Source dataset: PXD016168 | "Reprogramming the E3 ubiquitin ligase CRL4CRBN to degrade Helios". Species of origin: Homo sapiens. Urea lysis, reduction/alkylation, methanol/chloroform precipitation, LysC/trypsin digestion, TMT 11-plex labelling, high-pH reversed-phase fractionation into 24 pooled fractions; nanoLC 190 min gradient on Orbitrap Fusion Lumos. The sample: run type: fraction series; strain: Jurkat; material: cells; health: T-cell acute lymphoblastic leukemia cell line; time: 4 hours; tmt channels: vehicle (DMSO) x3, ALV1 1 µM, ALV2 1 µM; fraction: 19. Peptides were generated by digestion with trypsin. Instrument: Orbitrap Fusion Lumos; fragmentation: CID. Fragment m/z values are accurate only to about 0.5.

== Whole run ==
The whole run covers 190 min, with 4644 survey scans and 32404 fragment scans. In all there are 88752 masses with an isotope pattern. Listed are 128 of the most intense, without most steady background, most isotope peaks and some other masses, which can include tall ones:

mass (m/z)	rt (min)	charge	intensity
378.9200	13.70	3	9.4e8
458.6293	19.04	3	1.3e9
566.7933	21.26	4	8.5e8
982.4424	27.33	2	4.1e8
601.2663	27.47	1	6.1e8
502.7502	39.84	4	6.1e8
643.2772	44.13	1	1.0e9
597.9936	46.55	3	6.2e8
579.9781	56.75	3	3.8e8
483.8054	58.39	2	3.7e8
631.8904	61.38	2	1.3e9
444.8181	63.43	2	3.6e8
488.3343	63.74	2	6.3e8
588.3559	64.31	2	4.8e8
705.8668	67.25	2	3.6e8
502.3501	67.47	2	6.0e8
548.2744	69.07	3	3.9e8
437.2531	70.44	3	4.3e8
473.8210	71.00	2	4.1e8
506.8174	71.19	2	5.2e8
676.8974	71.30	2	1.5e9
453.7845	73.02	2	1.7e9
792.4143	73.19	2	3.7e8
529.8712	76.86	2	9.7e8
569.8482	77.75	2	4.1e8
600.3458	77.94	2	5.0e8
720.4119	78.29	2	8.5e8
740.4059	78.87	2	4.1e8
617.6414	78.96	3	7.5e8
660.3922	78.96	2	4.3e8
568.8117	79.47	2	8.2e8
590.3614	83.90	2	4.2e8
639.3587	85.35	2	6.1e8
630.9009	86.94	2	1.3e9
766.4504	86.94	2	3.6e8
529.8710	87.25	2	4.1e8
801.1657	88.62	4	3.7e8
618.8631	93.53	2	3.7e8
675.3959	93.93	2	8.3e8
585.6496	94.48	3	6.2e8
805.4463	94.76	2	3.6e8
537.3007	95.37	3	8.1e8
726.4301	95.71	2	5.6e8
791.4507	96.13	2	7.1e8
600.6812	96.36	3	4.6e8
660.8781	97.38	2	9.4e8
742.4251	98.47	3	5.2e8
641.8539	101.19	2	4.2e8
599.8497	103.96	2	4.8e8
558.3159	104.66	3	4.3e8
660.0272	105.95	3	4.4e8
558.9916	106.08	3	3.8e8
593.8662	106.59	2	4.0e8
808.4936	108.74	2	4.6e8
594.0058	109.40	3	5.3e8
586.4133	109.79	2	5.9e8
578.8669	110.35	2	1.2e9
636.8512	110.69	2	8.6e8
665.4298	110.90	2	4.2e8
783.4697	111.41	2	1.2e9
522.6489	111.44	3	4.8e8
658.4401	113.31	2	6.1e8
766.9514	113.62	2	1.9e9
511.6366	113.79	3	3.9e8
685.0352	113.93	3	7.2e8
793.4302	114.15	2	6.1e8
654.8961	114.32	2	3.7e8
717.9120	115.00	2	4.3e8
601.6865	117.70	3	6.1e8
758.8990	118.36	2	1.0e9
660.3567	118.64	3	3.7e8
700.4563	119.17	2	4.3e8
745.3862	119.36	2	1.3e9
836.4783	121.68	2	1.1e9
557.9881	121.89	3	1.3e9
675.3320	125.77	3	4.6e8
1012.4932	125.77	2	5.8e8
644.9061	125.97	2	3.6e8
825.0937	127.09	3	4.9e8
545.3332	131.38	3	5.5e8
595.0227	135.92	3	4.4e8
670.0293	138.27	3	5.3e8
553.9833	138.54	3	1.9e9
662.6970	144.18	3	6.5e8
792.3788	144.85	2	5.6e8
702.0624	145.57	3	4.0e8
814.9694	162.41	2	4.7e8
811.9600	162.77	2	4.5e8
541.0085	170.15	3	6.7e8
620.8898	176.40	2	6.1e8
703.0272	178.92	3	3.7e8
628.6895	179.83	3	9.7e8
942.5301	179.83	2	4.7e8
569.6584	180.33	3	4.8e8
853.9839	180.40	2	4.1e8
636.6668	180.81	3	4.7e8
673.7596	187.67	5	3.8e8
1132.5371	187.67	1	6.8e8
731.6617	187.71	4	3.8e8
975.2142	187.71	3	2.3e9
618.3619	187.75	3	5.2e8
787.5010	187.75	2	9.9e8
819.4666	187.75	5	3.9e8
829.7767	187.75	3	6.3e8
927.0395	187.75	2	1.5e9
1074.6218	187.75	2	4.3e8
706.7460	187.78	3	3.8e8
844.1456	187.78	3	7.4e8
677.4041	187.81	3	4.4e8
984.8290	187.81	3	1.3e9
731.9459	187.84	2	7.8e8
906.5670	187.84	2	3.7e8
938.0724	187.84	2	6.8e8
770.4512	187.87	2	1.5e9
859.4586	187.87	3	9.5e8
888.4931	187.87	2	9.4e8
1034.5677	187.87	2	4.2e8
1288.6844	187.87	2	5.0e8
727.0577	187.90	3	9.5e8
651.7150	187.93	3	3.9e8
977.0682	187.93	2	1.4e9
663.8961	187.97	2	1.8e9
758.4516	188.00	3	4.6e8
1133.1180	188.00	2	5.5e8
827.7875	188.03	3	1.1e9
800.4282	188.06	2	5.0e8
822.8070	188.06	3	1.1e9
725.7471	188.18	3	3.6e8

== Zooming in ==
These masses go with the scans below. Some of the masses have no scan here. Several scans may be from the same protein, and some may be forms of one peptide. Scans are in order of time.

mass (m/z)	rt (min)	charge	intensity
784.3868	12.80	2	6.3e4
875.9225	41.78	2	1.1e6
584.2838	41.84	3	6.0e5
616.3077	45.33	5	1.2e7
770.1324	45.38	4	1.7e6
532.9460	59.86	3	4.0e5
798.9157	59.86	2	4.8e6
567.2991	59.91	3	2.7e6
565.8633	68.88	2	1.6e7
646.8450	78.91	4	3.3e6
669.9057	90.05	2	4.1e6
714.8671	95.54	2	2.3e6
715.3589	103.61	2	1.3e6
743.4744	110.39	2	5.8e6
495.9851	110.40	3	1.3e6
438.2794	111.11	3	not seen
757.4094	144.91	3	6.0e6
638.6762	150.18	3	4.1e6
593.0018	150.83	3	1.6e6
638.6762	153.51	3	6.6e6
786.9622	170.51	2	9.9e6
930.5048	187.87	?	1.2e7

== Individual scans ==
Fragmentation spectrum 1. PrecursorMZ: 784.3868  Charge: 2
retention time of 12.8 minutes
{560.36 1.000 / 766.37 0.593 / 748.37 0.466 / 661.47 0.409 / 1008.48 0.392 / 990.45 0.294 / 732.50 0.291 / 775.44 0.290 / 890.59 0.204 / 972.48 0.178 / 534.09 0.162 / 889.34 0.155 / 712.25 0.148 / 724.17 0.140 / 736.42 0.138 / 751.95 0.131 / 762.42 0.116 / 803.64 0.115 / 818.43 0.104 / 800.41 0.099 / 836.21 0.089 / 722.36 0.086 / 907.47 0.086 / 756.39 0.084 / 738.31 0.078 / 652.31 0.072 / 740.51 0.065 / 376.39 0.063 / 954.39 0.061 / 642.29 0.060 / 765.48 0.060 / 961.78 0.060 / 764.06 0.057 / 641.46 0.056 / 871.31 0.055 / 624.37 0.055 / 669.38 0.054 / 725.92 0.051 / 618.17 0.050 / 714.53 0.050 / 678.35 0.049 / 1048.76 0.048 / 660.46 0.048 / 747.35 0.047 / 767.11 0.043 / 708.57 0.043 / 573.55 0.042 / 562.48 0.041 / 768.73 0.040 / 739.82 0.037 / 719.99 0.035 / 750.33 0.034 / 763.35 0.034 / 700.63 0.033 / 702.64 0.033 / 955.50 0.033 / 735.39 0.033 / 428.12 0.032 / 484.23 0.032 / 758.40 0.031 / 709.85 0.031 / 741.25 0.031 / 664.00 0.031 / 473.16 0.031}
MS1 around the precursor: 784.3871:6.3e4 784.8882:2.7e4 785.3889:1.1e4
Ions assigned:
| m/z | ion |
|---|---|
| 560.36 | y3 |
| 661.47 | y4 |
| 1008.48 | b11 |
| 990.45 | b11-H2O |
| 732.50 | y5 |
| 775.44 | precursor-H2O++ |
| 890.59 | y7 |
| 889.34 | b10-H2O |
| 803.64 | y6 |
| 818.43 | b9-H2O |
| 907.47 | b10 |
| 376.39 | y1 |
| 765.48 | b8 |
| 669.38 | y12++ |
| 714.53 | y5-H2O |
| 678.35 | b7 |
| 747.35 | b8-H2O |
Proposed peptide: ETDSSSASAATPSK(tmt) (0.99)
Protein: Ubiquitin carboxyl-terminal hydrolase 14 (USP14, P54578)

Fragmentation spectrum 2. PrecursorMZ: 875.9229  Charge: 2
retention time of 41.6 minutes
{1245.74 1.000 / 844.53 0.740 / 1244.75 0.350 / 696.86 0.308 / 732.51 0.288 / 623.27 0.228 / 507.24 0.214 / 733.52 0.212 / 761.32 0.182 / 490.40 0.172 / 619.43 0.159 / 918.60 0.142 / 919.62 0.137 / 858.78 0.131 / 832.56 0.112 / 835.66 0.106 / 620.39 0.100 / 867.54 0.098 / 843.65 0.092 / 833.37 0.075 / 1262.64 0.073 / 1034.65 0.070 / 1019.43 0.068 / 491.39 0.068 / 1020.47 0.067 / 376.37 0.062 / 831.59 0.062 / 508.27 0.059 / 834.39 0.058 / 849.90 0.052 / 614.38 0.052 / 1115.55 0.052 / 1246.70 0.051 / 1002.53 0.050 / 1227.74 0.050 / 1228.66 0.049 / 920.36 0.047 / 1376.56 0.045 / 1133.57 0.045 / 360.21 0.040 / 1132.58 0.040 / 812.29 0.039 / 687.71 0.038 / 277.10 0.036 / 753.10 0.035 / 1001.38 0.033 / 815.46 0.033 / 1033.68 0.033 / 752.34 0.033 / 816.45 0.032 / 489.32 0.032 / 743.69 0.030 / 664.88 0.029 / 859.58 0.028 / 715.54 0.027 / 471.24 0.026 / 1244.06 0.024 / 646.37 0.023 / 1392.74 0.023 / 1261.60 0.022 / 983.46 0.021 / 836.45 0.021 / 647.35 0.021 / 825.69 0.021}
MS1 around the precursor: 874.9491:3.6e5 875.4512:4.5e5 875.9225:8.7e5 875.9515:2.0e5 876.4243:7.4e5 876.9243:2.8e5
Ions assigned:
| m/z | ion |
|---|---|
| 1244.75 | y9 |
| 732.51 | y4 |
| 623.27 | y9++ |
| 507.24 | b4 |
| 761.32 | y11++ |
| 490.40 | y2 |
| 619.43 | y3 |
| 918.60 | y6 |
| 833.37 | b7 |
| 1019.43 | b9 |
| 491.39 | y2 iso1 |
| 376.37 | y1 |
| 831.59 | y5 |
| 508.27 | b4 iso1 |
| 1115.55 | b10-NH3 |
| 1002.53 | b9-NH3 |
| 1227.74 | y9-NH3 |
| 920.36 | b8 |
| 360.21 | b3 |
| 1132.58 | b10 |
| 1001.38 | b9-H2O |
| 815.46 | b7-H2O |
| 1033.68 | y7 |
| 489.32 | b4-H2O |
| 715.54 | y4-NH3 |
| 1261.60 | b11 |
Proposed peptide: TEEM(ox)PNDSVLENK(tmt) (0.99)
Protein: Nuclear autoantigenic sperm protein (NASP, P49321)

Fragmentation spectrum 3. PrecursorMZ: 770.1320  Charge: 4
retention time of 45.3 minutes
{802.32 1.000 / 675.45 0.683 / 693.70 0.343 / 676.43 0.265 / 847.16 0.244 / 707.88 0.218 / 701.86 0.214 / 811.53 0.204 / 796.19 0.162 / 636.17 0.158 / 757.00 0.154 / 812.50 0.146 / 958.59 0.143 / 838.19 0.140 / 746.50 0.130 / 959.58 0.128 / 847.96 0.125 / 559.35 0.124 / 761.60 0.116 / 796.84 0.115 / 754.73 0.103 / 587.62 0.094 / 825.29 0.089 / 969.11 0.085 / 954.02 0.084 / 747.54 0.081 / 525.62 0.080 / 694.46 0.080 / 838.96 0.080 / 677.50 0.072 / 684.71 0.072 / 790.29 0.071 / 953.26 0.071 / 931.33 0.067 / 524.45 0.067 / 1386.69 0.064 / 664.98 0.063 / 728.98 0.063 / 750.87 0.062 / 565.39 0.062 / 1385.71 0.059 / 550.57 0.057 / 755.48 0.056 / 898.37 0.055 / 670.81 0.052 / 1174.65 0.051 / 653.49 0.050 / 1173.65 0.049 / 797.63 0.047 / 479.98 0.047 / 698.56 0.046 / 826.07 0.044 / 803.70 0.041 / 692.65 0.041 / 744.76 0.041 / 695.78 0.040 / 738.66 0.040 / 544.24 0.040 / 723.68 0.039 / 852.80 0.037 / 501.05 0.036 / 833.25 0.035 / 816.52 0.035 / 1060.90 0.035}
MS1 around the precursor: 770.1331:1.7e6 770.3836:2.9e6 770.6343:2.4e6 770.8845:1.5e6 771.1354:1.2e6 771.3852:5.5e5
Ions assigned:
| m/z | ion |
|---|---|
| 675.45 | b5 |
| 693.70 | y12++ |
| 676.43 | b5 iso1 |
| 847.16 | b14++ |
| 811.53 | y7 |
| 958.59 | y8 |
| 838.19 | b14-H2O++ |
| 746.50 | b6 |
| 796.84 | b13++ |
| 587.62 | y10++ |
| 747.54 | b6 iso1 |
| 953.26 | b16++ |
| 524.45 | y4 |
| 1385.71 | y12 |
| 653.49 | y5 |
| 1173.65 | y10 |
| 479.98 | y8++ |
Proposed peptide: (tmt)-GSSVDAPPRPC(cam)HTTPDSQFGTEHVLR (0.99)
Protein: Extended synaptotagmin-1 (ESYT1, Q9BSJ8)

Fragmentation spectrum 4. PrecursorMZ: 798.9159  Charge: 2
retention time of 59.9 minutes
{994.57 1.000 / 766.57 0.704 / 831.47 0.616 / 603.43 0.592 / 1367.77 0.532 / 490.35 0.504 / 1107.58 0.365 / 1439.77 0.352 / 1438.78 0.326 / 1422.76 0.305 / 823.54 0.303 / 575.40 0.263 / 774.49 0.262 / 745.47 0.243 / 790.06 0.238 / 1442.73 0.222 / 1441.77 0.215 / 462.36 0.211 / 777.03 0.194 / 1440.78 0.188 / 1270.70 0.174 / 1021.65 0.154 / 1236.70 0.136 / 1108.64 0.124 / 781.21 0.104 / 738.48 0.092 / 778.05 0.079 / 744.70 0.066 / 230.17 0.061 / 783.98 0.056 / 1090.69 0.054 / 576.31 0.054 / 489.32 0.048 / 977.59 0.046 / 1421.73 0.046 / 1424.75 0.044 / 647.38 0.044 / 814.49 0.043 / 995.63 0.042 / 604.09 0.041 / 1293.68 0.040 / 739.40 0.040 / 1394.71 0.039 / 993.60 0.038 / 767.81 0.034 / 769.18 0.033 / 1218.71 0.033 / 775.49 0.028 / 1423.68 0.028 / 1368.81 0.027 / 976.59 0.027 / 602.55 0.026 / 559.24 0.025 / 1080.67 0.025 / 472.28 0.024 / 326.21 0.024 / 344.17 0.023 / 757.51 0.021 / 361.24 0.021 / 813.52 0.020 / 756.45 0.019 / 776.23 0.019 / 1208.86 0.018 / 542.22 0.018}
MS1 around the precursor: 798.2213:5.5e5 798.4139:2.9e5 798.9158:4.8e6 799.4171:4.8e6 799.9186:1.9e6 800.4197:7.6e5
Ions assigned:
| m/z | ion |
|---|---|
| 994.57 | y9 |
| 766.57 | b4 |
| 831.47 | y8 |
| 603.43 | b3 |
| 490.35 | b2 |
| 1107.58 | y10 |
| 1422.76 | b11 |
| 823.54 | b5 |
| 575.40 | a3 |
| 774.49 | y7 |
| 790.06 | precursor-H2O++ |
| 462.36 | a2 |
| 1270.70 | y11 |
| 1021.65 | b7 |
| 1236.70 | b9 |
| 738.48 | a4 |
| 1090.69 | b8-H2O |
| 576.31 | y5 |
| 489.32 | y4 |
| 977.59 | y9-NH3 |
| 814.49 | y8-NH3 |
| 995.63 | y9 iso1 |
| 1293.68 | b10 |
| 1394.71 | a11 |
| 993.60 | a7 |
| 1218.71 | b9-H2O |
| 775.49 | y7 iso1 |
| 1423.68 | b11 iso1 |
| 976.59 | y9-H2O |
| 559.24 | y5-NH3 |
| 1080.67 | a8 |
| 344.17 | y3-NH3 |
| 757.51 | y7-NH3 |
| 361.24 | y3 |
| 813.52 | y8-H2O |
| 756.45 | y7-H2O |
Proposed peptide: (tmt)-PYIYGPTSQGER (0.99)
Protein: General transcription and DNA repair factor IIH helicase/translocase subunit XPB (ERCC3, P19447)

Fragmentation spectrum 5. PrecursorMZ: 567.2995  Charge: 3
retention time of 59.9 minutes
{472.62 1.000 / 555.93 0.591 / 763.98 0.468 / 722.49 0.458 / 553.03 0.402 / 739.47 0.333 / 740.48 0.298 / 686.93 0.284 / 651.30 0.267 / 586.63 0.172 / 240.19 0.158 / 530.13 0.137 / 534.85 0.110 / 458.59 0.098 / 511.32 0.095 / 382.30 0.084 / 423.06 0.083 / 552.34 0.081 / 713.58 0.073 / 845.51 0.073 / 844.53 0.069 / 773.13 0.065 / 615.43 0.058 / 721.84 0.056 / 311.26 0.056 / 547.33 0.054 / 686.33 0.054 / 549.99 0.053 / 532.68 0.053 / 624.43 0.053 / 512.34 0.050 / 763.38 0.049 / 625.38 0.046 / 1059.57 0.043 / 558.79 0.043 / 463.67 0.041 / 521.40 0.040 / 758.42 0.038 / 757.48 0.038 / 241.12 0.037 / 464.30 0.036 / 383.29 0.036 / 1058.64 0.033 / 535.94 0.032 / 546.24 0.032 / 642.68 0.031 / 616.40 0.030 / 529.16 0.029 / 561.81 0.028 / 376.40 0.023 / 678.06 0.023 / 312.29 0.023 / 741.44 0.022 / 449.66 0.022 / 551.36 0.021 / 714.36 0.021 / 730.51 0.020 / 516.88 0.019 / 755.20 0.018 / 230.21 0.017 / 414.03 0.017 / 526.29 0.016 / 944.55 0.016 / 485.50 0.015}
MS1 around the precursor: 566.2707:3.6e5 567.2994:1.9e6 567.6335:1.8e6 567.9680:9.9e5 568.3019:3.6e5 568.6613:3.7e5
Ions assigned:
| m/z | ion |
|---|---|
| 472.62 | b8++ |
| 651.30 | b11++ |
| 586.63 | b10++ |
| 240.19 | y2-H2O |
| 530.13 | b9++ |
| 511.32 | y5-H2O |
| 382.30 | y4-H2O |
| 423.06 | b7++ |
| 844.53 | b7 |
| 615.43 | b5 |
| 721.84 | b13++ |
| 311.26 | y3-H2O |
| 686.33 | b12++ |
| 624.43 | y6-H2O |
| 763.38 | b14++ |
| 757.48 | y7 |
| 1058.64 | b9 |
| 616.40 | b5 iso1 |
| 529.16 | y5 |
Proposed peptide: (tmt)-AGTGVDNVDLEAAT(-h2o)R (0.40)
Protein: D-3-phosphoglycerate dehydrogenase (PHGDH, O43175), if the peptide is right

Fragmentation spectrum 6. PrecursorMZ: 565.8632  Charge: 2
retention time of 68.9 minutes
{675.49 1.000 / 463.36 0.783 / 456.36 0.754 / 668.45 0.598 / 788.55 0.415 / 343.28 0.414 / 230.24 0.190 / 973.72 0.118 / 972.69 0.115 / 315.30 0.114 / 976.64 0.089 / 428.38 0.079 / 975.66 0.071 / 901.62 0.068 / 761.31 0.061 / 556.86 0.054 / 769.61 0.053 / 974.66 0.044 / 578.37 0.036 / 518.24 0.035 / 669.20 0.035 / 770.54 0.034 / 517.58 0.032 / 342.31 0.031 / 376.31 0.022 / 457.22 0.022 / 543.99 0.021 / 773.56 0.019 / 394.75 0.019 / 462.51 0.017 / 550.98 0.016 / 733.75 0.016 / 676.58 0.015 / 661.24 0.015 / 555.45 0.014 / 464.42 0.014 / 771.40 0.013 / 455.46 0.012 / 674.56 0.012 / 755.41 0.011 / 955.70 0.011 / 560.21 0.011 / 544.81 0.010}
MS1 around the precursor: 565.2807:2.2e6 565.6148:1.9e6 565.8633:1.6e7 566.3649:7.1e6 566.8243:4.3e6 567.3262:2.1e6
Ions assigned: none made
Proposed peptide: no reliable match

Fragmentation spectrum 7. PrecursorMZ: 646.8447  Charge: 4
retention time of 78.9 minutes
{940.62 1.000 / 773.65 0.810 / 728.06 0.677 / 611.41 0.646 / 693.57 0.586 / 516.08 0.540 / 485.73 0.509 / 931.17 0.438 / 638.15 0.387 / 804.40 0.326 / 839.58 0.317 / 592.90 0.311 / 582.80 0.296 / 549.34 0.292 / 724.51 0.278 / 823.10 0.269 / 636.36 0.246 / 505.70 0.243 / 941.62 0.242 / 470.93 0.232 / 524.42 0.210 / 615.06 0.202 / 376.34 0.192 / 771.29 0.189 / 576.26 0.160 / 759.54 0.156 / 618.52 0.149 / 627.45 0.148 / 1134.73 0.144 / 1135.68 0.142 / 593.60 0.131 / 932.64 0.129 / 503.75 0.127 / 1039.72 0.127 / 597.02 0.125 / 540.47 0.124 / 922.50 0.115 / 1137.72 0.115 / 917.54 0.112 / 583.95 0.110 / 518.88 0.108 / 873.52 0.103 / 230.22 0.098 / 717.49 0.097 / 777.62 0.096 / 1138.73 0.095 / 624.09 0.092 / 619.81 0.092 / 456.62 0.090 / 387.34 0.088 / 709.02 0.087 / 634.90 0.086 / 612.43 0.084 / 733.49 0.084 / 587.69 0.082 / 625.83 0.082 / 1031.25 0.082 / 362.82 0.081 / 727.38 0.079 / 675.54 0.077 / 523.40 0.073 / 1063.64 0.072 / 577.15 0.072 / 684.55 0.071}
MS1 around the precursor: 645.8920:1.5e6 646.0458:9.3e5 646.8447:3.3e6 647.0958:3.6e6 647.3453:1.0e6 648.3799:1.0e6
Ions assigned:
| m/z | ion |
|---|---|
| 940.62 | y8 |
| 773.65 | b11++ |
| 611.41 | y5 |
| 693.57 | b10++ |
| 931.17 | b14++ |
| 804.40 | b19+++ |
| 839.58 | y7 |
| 592.90 | b8++ |
| 724.51 | y6 |
| 823.10 | b12++ |
| 636.36 | b9++ |
| 941.62 | y8 iso1 |
| 524.42 | y4 |
| 1039.72 | y9 |
| 873.52 | b13++ |
| 387.34 | y3 |
| 612.43 | y5 iso1 |
| 1031.25 | b16++ |
| 362.82 | y6++ |
| 684.55 | b2 |
Proposed peptide: (tmt)-K(tmt)PT(-h2o)DGASSSNC(cam)VTDISHLVR (0.35); else (tmt)-K(tmt)PTD(-h2o)GASSSNC(cam)VTDISHLVR (0.35); else (tmt)-K(tmt)PTDGAS(-h2o)SSNC(cam)VTDISHLVR (0.10)
Positional isomers that this scan does not fully resolve.
Protein: Nuclear autoantigenic sperm protein (NASP, P49321)

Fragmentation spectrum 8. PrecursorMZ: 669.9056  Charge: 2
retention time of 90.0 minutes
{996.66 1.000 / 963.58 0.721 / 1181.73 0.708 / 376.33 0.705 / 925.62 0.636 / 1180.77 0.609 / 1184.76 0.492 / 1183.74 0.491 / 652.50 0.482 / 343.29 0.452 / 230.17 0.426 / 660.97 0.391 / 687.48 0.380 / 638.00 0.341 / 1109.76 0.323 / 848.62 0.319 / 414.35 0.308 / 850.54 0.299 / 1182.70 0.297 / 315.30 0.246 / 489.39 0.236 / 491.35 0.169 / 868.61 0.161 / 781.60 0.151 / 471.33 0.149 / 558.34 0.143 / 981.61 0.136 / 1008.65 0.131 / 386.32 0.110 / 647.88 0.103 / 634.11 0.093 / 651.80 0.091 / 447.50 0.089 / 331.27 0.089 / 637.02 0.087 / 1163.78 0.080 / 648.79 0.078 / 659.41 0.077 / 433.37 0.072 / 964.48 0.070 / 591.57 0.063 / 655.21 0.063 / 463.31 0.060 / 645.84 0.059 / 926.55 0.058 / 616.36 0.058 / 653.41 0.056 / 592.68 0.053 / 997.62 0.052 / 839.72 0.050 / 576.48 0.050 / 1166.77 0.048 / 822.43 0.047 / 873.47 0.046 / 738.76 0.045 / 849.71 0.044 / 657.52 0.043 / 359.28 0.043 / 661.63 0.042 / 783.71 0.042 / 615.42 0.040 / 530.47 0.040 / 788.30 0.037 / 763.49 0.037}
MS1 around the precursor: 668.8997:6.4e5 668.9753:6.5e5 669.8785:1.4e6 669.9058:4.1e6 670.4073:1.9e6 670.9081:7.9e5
Ions assigned:
| m/z | ion |
|---|---|
| 963.58 | b6 |
| 376.33 | y1 |
| 652.50 | y3 |
| 660.97 | precursor-H2O++ |
| 687.48 | b4 |
| 850.54 | b5 |
| 489.39 | y2 |
| 491.35 | y6++ |
| 868.61 | y5 |
| 781.60 | y4 |
| 471.33 | b2 |
| 558.34 | b3 |
| 981.61 | y6 |
| 659.41 | a4 |
| 964.48 | b6 iso1 |
| 653.41 | y3 iso1 |
| 822.43 | a5 |
| 359.28 | y1-NH3 |
| 530.47 | a3 |
| 763.49 | y4-H2O |
Proposed peptide: (tmt)-QLSEYLK(tmt) (0.99)
Protein: Lactoperoxidase (LPO, P22079)

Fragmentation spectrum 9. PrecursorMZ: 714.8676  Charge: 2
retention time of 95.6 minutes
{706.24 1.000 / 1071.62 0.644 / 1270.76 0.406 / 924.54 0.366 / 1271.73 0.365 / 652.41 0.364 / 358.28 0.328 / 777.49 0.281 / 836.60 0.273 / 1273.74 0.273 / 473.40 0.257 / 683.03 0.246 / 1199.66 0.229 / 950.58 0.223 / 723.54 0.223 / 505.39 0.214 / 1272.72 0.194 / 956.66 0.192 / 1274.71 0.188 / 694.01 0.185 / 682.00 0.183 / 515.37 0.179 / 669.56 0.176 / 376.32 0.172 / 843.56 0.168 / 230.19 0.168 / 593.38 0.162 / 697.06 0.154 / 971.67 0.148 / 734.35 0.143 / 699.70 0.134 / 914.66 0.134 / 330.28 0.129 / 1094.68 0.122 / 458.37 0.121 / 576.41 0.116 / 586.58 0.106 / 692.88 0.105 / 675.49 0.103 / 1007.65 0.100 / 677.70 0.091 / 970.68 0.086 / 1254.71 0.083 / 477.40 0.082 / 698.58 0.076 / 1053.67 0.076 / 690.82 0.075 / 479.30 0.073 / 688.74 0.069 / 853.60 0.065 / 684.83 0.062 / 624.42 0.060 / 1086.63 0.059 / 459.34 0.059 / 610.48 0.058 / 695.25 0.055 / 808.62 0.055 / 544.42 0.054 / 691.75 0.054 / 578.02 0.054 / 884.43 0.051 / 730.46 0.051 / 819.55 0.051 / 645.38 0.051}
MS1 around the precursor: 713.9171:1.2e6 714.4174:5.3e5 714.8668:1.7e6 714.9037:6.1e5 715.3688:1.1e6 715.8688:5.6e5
Ions assigned:
| m/z | ion |
|---|---|
| 706.24 | precursor-H2O++ |
| 1071.62 | y9 |
| 924.54 | y8 |
| 652.41 | b3 |
| 358.28 | b1 |
| 777.49 | y7 |
| 836.60 | b5 |
| 950.58 | b6 |
| 723.54 | b4 |
| 505.39 | b2 |
| 593.38 | y5 |
| 330.28 | a1 |
| 1094.68 | b8 |
| 1007.65 | b7 |
| 1254.71 | b9 |
| 477.40 | a2 |
| 1053.67 | y9-H2O |
| 479.30 | y4 |
| 624.42 | a3 |
| 808.62 | a5 |
| 819.55 | b5-NH3 |
Proposed peptide: (tmt)-QFFALNGSC(cam)R (0.99)
Protein: Phosphatidylinositol 4-phosphate 3-kinase C2 domain-containing subunit beta (PIK3C2B, O00750)

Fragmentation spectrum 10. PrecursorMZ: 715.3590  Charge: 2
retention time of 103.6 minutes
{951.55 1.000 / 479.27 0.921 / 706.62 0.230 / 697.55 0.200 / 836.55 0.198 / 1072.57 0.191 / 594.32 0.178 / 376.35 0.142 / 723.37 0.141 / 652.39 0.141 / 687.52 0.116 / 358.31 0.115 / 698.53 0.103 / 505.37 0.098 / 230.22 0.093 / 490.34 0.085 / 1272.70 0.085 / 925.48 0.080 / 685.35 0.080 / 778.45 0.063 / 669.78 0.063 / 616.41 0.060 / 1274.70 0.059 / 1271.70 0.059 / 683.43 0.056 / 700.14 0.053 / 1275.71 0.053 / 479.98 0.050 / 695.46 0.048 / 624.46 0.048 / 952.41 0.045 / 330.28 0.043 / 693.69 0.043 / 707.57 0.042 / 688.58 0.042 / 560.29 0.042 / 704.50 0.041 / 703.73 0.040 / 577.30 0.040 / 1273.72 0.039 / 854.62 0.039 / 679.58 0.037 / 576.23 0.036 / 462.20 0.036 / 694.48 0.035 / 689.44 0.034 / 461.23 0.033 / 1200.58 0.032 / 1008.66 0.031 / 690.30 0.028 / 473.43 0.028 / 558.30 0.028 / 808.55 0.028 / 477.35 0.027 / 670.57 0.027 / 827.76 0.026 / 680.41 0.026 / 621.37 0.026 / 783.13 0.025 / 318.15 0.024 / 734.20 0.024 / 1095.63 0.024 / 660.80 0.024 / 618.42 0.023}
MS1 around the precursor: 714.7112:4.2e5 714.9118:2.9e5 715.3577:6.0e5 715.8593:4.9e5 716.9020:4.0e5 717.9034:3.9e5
Compared with scan 9, the neutral mass is about 0.98 Da heavier. Recurring here: that scan's b1, b2, b3, b4, b5 and y4.
Ions assigned:
| m/z | ion |
|---|---|
| 951.55 | b6 |
| 479.27 | y4 |
| 706.62 | precursor-H2O++ |
| 836.55 | b5 |
| 1072.57 | y9 |
| 594.32 | y5 |
| 723.37 | b4 |
| 652.39 | b3 |
| 358.31 | b1 |
| 505.37 | b2 |
| 925.48 | y8 |
| 778.45 | y7 |
| 695.46 | a4 |
| 624.46 | a3 |
| 952.41 | b6 iso1 |
| 330.28 | a1 |
| 577.30 | y5-NH3 |
| 576.23 | y5-H2O |
| 462.20 | y4-NH3 |
| 461.23 | y4-H2O |
| 1008.66 | b7 |
| 808.55 | a5 |
| 477.35 | a2 |
| 318.15 | y2-NH3 |
| 1095.63 | b8 |
Proposed peptide: (tmt)-QFFALN(deam)GSC(cam)R (0.99)
Protein: Phosphatidylinositol 4-phosphate 3-kinase C2 domain-containing subunit beta (PIK3C2B, O00750)

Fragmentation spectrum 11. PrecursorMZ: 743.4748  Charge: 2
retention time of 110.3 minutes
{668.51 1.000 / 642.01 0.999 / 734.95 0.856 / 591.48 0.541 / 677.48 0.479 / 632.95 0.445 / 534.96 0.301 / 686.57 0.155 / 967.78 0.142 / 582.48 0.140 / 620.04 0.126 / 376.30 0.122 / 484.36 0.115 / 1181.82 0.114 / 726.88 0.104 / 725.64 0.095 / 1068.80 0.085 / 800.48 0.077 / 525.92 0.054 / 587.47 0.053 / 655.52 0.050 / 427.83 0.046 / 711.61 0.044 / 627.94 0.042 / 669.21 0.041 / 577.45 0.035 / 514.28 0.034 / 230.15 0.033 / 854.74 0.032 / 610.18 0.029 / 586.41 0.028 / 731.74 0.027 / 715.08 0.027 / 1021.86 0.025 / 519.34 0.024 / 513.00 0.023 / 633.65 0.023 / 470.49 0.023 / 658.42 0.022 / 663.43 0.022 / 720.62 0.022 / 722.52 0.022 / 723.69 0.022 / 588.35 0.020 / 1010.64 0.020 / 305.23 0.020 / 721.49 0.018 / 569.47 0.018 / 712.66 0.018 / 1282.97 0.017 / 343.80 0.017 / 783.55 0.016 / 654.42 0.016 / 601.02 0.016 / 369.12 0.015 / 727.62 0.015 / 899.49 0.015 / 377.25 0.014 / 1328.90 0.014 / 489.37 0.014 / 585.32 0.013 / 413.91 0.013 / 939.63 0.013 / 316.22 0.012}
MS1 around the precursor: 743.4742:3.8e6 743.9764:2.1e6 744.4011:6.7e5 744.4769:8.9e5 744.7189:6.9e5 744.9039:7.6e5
Ions assigned:
| m/z | ion |
|---|---|
| 668.51 | b2-H2O |
| 642.01 | b8++ |
| 734.95 | precursor-H2O++ |
| 591.48 | b7++ |
| 677.48 | b9++ |
| 632.95 | b8-H2O++ |
| 534.96 | b6++ |
| 686.57 | b2 |
| 967.78 | b5 |
| 582.48 | b7-H2O++ |
| 484.36 | b5++ |
| 1181.82 | b7 |
| 1068.80 | b6 |
| 800.48 | y8 |
| 587.47 | b1 |
| 854.74 | b4 |
| 519.34 | y5 |
| 658.42 | a2 |
| 588.35 | b1 iso1 |
| 305.23 | y3 |
Proposed peptide: (tmt)-K(tmt)VPAITLTAN (0.99)
Protein: WASH complex subunit 4 (WASHC4, Q2M389)

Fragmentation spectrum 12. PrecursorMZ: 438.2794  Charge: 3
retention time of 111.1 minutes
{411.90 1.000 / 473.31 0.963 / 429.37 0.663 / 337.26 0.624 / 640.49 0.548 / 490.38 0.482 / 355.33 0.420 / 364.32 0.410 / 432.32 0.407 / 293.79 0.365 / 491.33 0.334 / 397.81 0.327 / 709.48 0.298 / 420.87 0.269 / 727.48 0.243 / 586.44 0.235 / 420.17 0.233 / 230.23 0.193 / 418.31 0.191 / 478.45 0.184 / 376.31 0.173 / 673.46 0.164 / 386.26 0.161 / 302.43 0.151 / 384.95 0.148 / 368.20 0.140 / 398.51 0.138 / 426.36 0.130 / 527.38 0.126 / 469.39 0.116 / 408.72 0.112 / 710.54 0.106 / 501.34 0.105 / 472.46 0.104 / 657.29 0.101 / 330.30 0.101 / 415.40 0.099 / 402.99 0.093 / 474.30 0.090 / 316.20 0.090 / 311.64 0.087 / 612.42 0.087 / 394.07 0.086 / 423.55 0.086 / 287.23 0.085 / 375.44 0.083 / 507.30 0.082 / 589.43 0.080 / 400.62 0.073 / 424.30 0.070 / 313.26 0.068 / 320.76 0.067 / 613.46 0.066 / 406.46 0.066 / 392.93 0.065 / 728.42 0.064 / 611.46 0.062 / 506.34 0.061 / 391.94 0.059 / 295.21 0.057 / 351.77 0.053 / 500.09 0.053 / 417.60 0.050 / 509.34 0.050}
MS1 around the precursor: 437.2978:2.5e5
Ions assigned: none made
Proposed peptide: unassigned

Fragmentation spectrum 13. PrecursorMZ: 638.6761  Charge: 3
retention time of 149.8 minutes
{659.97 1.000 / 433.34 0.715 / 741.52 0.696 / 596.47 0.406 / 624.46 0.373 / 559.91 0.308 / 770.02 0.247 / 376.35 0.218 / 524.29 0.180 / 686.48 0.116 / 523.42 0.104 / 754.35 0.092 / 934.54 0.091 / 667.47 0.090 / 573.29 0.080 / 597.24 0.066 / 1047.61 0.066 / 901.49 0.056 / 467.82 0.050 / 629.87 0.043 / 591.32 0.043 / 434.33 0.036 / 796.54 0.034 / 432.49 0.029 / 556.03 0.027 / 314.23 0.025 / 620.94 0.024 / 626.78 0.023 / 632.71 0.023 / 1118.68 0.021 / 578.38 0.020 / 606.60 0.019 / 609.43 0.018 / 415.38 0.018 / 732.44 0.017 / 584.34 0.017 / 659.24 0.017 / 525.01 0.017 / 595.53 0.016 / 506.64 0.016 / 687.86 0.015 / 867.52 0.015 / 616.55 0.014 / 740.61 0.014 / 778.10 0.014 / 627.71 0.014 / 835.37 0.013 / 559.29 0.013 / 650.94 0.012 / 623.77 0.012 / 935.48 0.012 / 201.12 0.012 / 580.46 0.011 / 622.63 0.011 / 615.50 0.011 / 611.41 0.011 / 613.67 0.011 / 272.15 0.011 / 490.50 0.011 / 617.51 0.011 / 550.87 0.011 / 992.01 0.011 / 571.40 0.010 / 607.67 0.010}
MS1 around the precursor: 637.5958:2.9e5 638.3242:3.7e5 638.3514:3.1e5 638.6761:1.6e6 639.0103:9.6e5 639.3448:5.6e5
Ions assigned:
| m/z | ion |
|---|---|
| 659.97 | b10++ |
| 433.34 | y2 |
| 741.52 | b11++ |
| 596.47 | y3 |
| 624.46 | b9++ |
| 559.91 | b8++ |
| 376.35 | y1 |
| 524.29 | b7++ |
| 934.54 | b6 |
| 667.47 | y4 |
| 1047.61 | b7 |
| 467.82 | b6++ |
| 591.32 | b3-H2O |
| 796.54 | y5 |
| 632.71 | precursor-H2O+++ |
| 1118.68 | b8 |
| 578.38 | y3-H2O |
| 935.48 | b6 iso1 |
Proposed peptide: (tmt)-M(ox)MTPEVLAEAYGK(tmt) (0.55); else (tmt)-MM(ox)TPEVLAEAYGK(tmt) (0.40)
Positional isomers that this scan does not fully resolve.
Protein: 5'-nucleotidase domain-containing protein 1 (NT5DC1, Q5TFE4)

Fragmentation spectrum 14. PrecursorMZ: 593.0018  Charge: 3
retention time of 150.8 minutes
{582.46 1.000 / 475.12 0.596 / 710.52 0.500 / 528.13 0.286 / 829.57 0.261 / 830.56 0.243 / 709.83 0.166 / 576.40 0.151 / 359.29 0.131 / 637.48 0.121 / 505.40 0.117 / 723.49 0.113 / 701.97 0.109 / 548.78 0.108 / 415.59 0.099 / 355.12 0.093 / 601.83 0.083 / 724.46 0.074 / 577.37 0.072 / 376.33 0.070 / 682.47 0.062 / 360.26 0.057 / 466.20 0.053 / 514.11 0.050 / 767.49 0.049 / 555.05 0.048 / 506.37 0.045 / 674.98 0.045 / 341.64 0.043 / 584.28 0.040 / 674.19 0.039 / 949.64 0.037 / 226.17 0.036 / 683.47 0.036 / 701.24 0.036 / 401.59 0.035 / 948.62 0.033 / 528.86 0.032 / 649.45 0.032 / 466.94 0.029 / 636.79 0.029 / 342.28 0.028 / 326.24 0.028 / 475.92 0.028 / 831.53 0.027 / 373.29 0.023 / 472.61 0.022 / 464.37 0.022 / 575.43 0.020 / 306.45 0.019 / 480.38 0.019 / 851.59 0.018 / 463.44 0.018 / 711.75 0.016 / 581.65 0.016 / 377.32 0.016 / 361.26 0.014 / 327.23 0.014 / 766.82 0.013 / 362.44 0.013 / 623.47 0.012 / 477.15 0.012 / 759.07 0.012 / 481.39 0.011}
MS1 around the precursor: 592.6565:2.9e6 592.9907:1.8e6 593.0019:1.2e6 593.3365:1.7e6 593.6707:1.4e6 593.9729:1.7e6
Ions assigned:
| m/z | ion |
|---|---|
| 475.12 | y6++ |
| 528.13 | b7++ |
| 829.57 | b5 |
| 576.40 | y3 |
| 359.29 | y1-NH3 |
| 505.40 | y2 |
| 723.49 | y4 |
| 548.78 | y7++ |
| 415.59 | b5++ |
| 577.37 | y3 iso1 |
| 376.33 | y1 |
| 682.47 | b4 |
| 506.37 | y2 iso1 |
| 683.47 | b4 iso1 |
| 948.62 | y6 |
| 649.45 | y9++ |
| 851.59 | y5 |
| 377.32 | y1 iso1 |
Proposed peptide: (tmt)-LHMAFPQFAEK(tmt) (0.99)
Protein: Ubiquitin carboxyl-terminal hydrolase 14 (USP14, P54578)

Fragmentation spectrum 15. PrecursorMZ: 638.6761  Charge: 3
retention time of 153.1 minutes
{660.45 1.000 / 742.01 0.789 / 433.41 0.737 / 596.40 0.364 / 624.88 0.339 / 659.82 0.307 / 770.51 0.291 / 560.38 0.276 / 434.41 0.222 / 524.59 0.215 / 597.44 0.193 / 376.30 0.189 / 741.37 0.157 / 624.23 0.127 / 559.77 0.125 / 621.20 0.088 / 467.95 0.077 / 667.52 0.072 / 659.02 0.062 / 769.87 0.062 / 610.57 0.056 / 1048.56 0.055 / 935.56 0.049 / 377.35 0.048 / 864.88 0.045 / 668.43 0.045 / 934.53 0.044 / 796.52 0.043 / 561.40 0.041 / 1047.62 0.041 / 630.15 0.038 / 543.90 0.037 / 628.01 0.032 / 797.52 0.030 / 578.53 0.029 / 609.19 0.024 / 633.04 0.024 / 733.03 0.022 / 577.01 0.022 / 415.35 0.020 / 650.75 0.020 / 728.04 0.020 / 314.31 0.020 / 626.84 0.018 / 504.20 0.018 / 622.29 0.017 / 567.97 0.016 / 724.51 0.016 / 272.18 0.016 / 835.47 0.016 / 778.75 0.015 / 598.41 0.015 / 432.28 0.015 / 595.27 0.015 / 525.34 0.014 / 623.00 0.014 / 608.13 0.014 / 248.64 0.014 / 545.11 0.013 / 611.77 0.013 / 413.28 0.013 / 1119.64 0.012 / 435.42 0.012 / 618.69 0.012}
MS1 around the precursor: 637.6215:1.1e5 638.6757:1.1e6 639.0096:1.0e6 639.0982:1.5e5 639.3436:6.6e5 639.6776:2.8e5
Ions assigned:
| m/z | ion |
|---|---|
| 433.41 | y2 |
| 596.40 | y3 |
| 659.82 | b10++ |
| 524.59 | b7++ |
| 376.30 | y1 |
| 741.37 | b11++ |
| 624.23 | b9++ |
| 559.77 | b8++ |
| 467.95 | b6++ |
| 667.52 | y4 |
| 769.87 | b12++ |
| 377.35 | y1 iso1 |
| 934.53 | b6 |
| 796.52 | y5 |
| 1047.62 | b7 |
| 609.19 | b3 |
| 415.35 | y2-H2O |
Proposed peptide: (tmt)-MM(ox)TPEVLAEAYGK(tmt) (0.55); else (tmt)-M(ox)MTPEVLAEAYGK(tmt) (0.45)
Positional isomers that this scan does not fully resolve.
Protein: 5'-nucleotidase domain-containing protein 1 (NT5DC1, Q5TFE4)

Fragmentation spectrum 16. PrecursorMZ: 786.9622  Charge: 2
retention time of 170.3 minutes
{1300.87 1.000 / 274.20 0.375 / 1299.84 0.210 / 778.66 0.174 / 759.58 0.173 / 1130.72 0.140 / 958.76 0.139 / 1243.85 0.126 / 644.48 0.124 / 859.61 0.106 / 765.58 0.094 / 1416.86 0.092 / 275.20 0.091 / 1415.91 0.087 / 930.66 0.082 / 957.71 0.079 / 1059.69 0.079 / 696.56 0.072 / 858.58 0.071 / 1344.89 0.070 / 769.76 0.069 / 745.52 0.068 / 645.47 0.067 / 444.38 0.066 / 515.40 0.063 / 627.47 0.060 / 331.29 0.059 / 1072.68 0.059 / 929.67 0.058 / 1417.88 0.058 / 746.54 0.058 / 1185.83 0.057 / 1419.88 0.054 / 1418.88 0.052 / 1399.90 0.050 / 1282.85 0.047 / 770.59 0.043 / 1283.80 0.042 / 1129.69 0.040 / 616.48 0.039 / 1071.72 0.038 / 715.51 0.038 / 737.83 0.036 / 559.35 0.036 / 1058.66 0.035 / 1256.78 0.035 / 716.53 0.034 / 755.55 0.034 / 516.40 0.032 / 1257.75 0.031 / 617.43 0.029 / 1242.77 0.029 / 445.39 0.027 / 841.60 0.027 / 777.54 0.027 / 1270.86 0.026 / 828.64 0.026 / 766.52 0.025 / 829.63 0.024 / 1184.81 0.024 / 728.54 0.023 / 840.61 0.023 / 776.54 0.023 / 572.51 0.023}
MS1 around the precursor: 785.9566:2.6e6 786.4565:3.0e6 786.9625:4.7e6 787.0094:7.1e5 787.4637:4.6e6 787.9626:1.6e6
Ions assigned:
| m/z | ion |
|---|---|
| 274.20 | y2 |
| 1299.84 | b10 |
| 644.48 | b4 |
| 957.71 | b7 |
| 858.58 | b6 |
| 745.52 | b5 |
| 645.47 | b4 iso1 |
| 444.38 | b2 |
| 515.40 | b3 |
| 331.29 | b1 |
| 1282.85 | b10-NH3 |
| 1283.80 | b10-NH3 iso1 |
| 1129.69 | y10 |
| 1071.72 | b8 |
| 715.51 | y6 |
| 1058.66 | y9 |
| 1242.77 | y11 |
| 445.39 | b2 iso1 |
| 828.64 | y7 |
| 1184.81 | b9 |
| 840.61 | b6-H2O |
Proposed peptide: (tmt)-TLAETLVNLDVR (0.99)
Protein: Serine/threonine-protein phosphatase 6 regulatory ankyrin repeat subunit C (ANKRD52, Q8NB46)

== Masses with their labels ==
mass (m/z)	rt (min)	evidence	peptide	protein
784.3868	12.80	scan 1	ETDSSSASAATPSK(tmt)	USP14
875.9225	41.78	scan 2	TEEM(ox)PNDSVLENK(tmt)	NASP
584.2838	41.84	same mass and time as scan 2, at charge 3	TEEM(ox)PNDSVLENK(tmt)	NASP
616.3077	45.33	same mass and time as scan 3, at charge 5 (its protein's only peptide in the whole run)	(tmt)-GSSVDAPPRPC(cam)HTTPDSQFGTEHVLR	ESYT1 (rests on one peptide)
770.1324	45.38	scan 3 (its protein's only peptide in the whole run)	(tmt)-GSSVDAPPRPC(cam)HTTPDSQFGTEHVLR	ESYT1 (rests on one peptide)
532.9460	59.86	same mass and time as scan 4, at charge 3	(tmt)-PYIYGPTSQGER	ERCC3
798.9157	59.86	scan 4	(tmt)-PYIYGPTSQGER	ERCC3
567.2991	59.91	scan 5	(tmt)-AGTGVDNVDLEAAT(-h2o)R (only a guess)	PHGDH, if the peptide is right
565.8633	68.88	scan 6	unknown	-
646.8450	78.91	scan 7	(tmt)-K(tmt)PT(-h2o)DGASSSNC(cam)VTDISHLVR (site uncertain)	NASP
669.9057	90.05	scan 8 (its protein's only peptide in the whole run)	(tmt)-QLSEYLK(tmt)	LPO (rests on one peptide)
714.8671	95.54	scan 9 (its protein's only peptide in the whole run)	(tmt)-QFFALNGSC(cam)R	PIK3C2B (rests on one peptide)
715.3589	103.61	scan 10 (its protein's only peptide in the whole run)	(tmt)-QFFALN(deam)GSC(cam)R	PIK3C2B (rests on one peptide)
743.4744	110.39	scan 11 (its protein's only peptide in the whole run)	(tmt)-K(tmt)VPAITLTAN	WASHC4 (rests on one peptide)
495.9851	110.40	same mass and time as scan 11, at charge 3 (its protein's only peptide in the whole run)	(tmt)-K(tmt)VPAITLTAN	WASHC4 (rests on one peptide)
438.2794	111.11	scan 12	unknown	-
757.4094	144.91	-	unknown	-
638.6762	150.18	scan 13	(tmt)-M(ox)MTPEVLAEAYGK(tmt) (site uncertain)	NT5DC1
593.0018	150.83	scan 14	(tmt)-LHMAFPQFAEK(tmt)	USP14
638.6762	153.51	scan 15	(tmt)-MM(ox)TPEVLAEAYGK(tmt) (site uncertain)	NT5DC1
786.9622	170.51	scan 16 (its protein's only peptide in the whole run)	(tmt)-TLAETLVNLDVR	ANKRD52 (rests on one peptide)
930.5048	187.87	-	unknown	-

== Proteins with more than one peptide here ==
- Scans 1 and 14: 2 peptides of Ubiquitin carboxyl-terminal hydrolase 14 (USP14, P54578). These scans cover residues 179-189 and 225-238 of its 494 residues.
- Scans 2 and 7: 2 peptides of Nuclear autoantigenic sperm protein (NASP, P49321). These scans cover residues 490-502 and 698-717 of its 788 residues.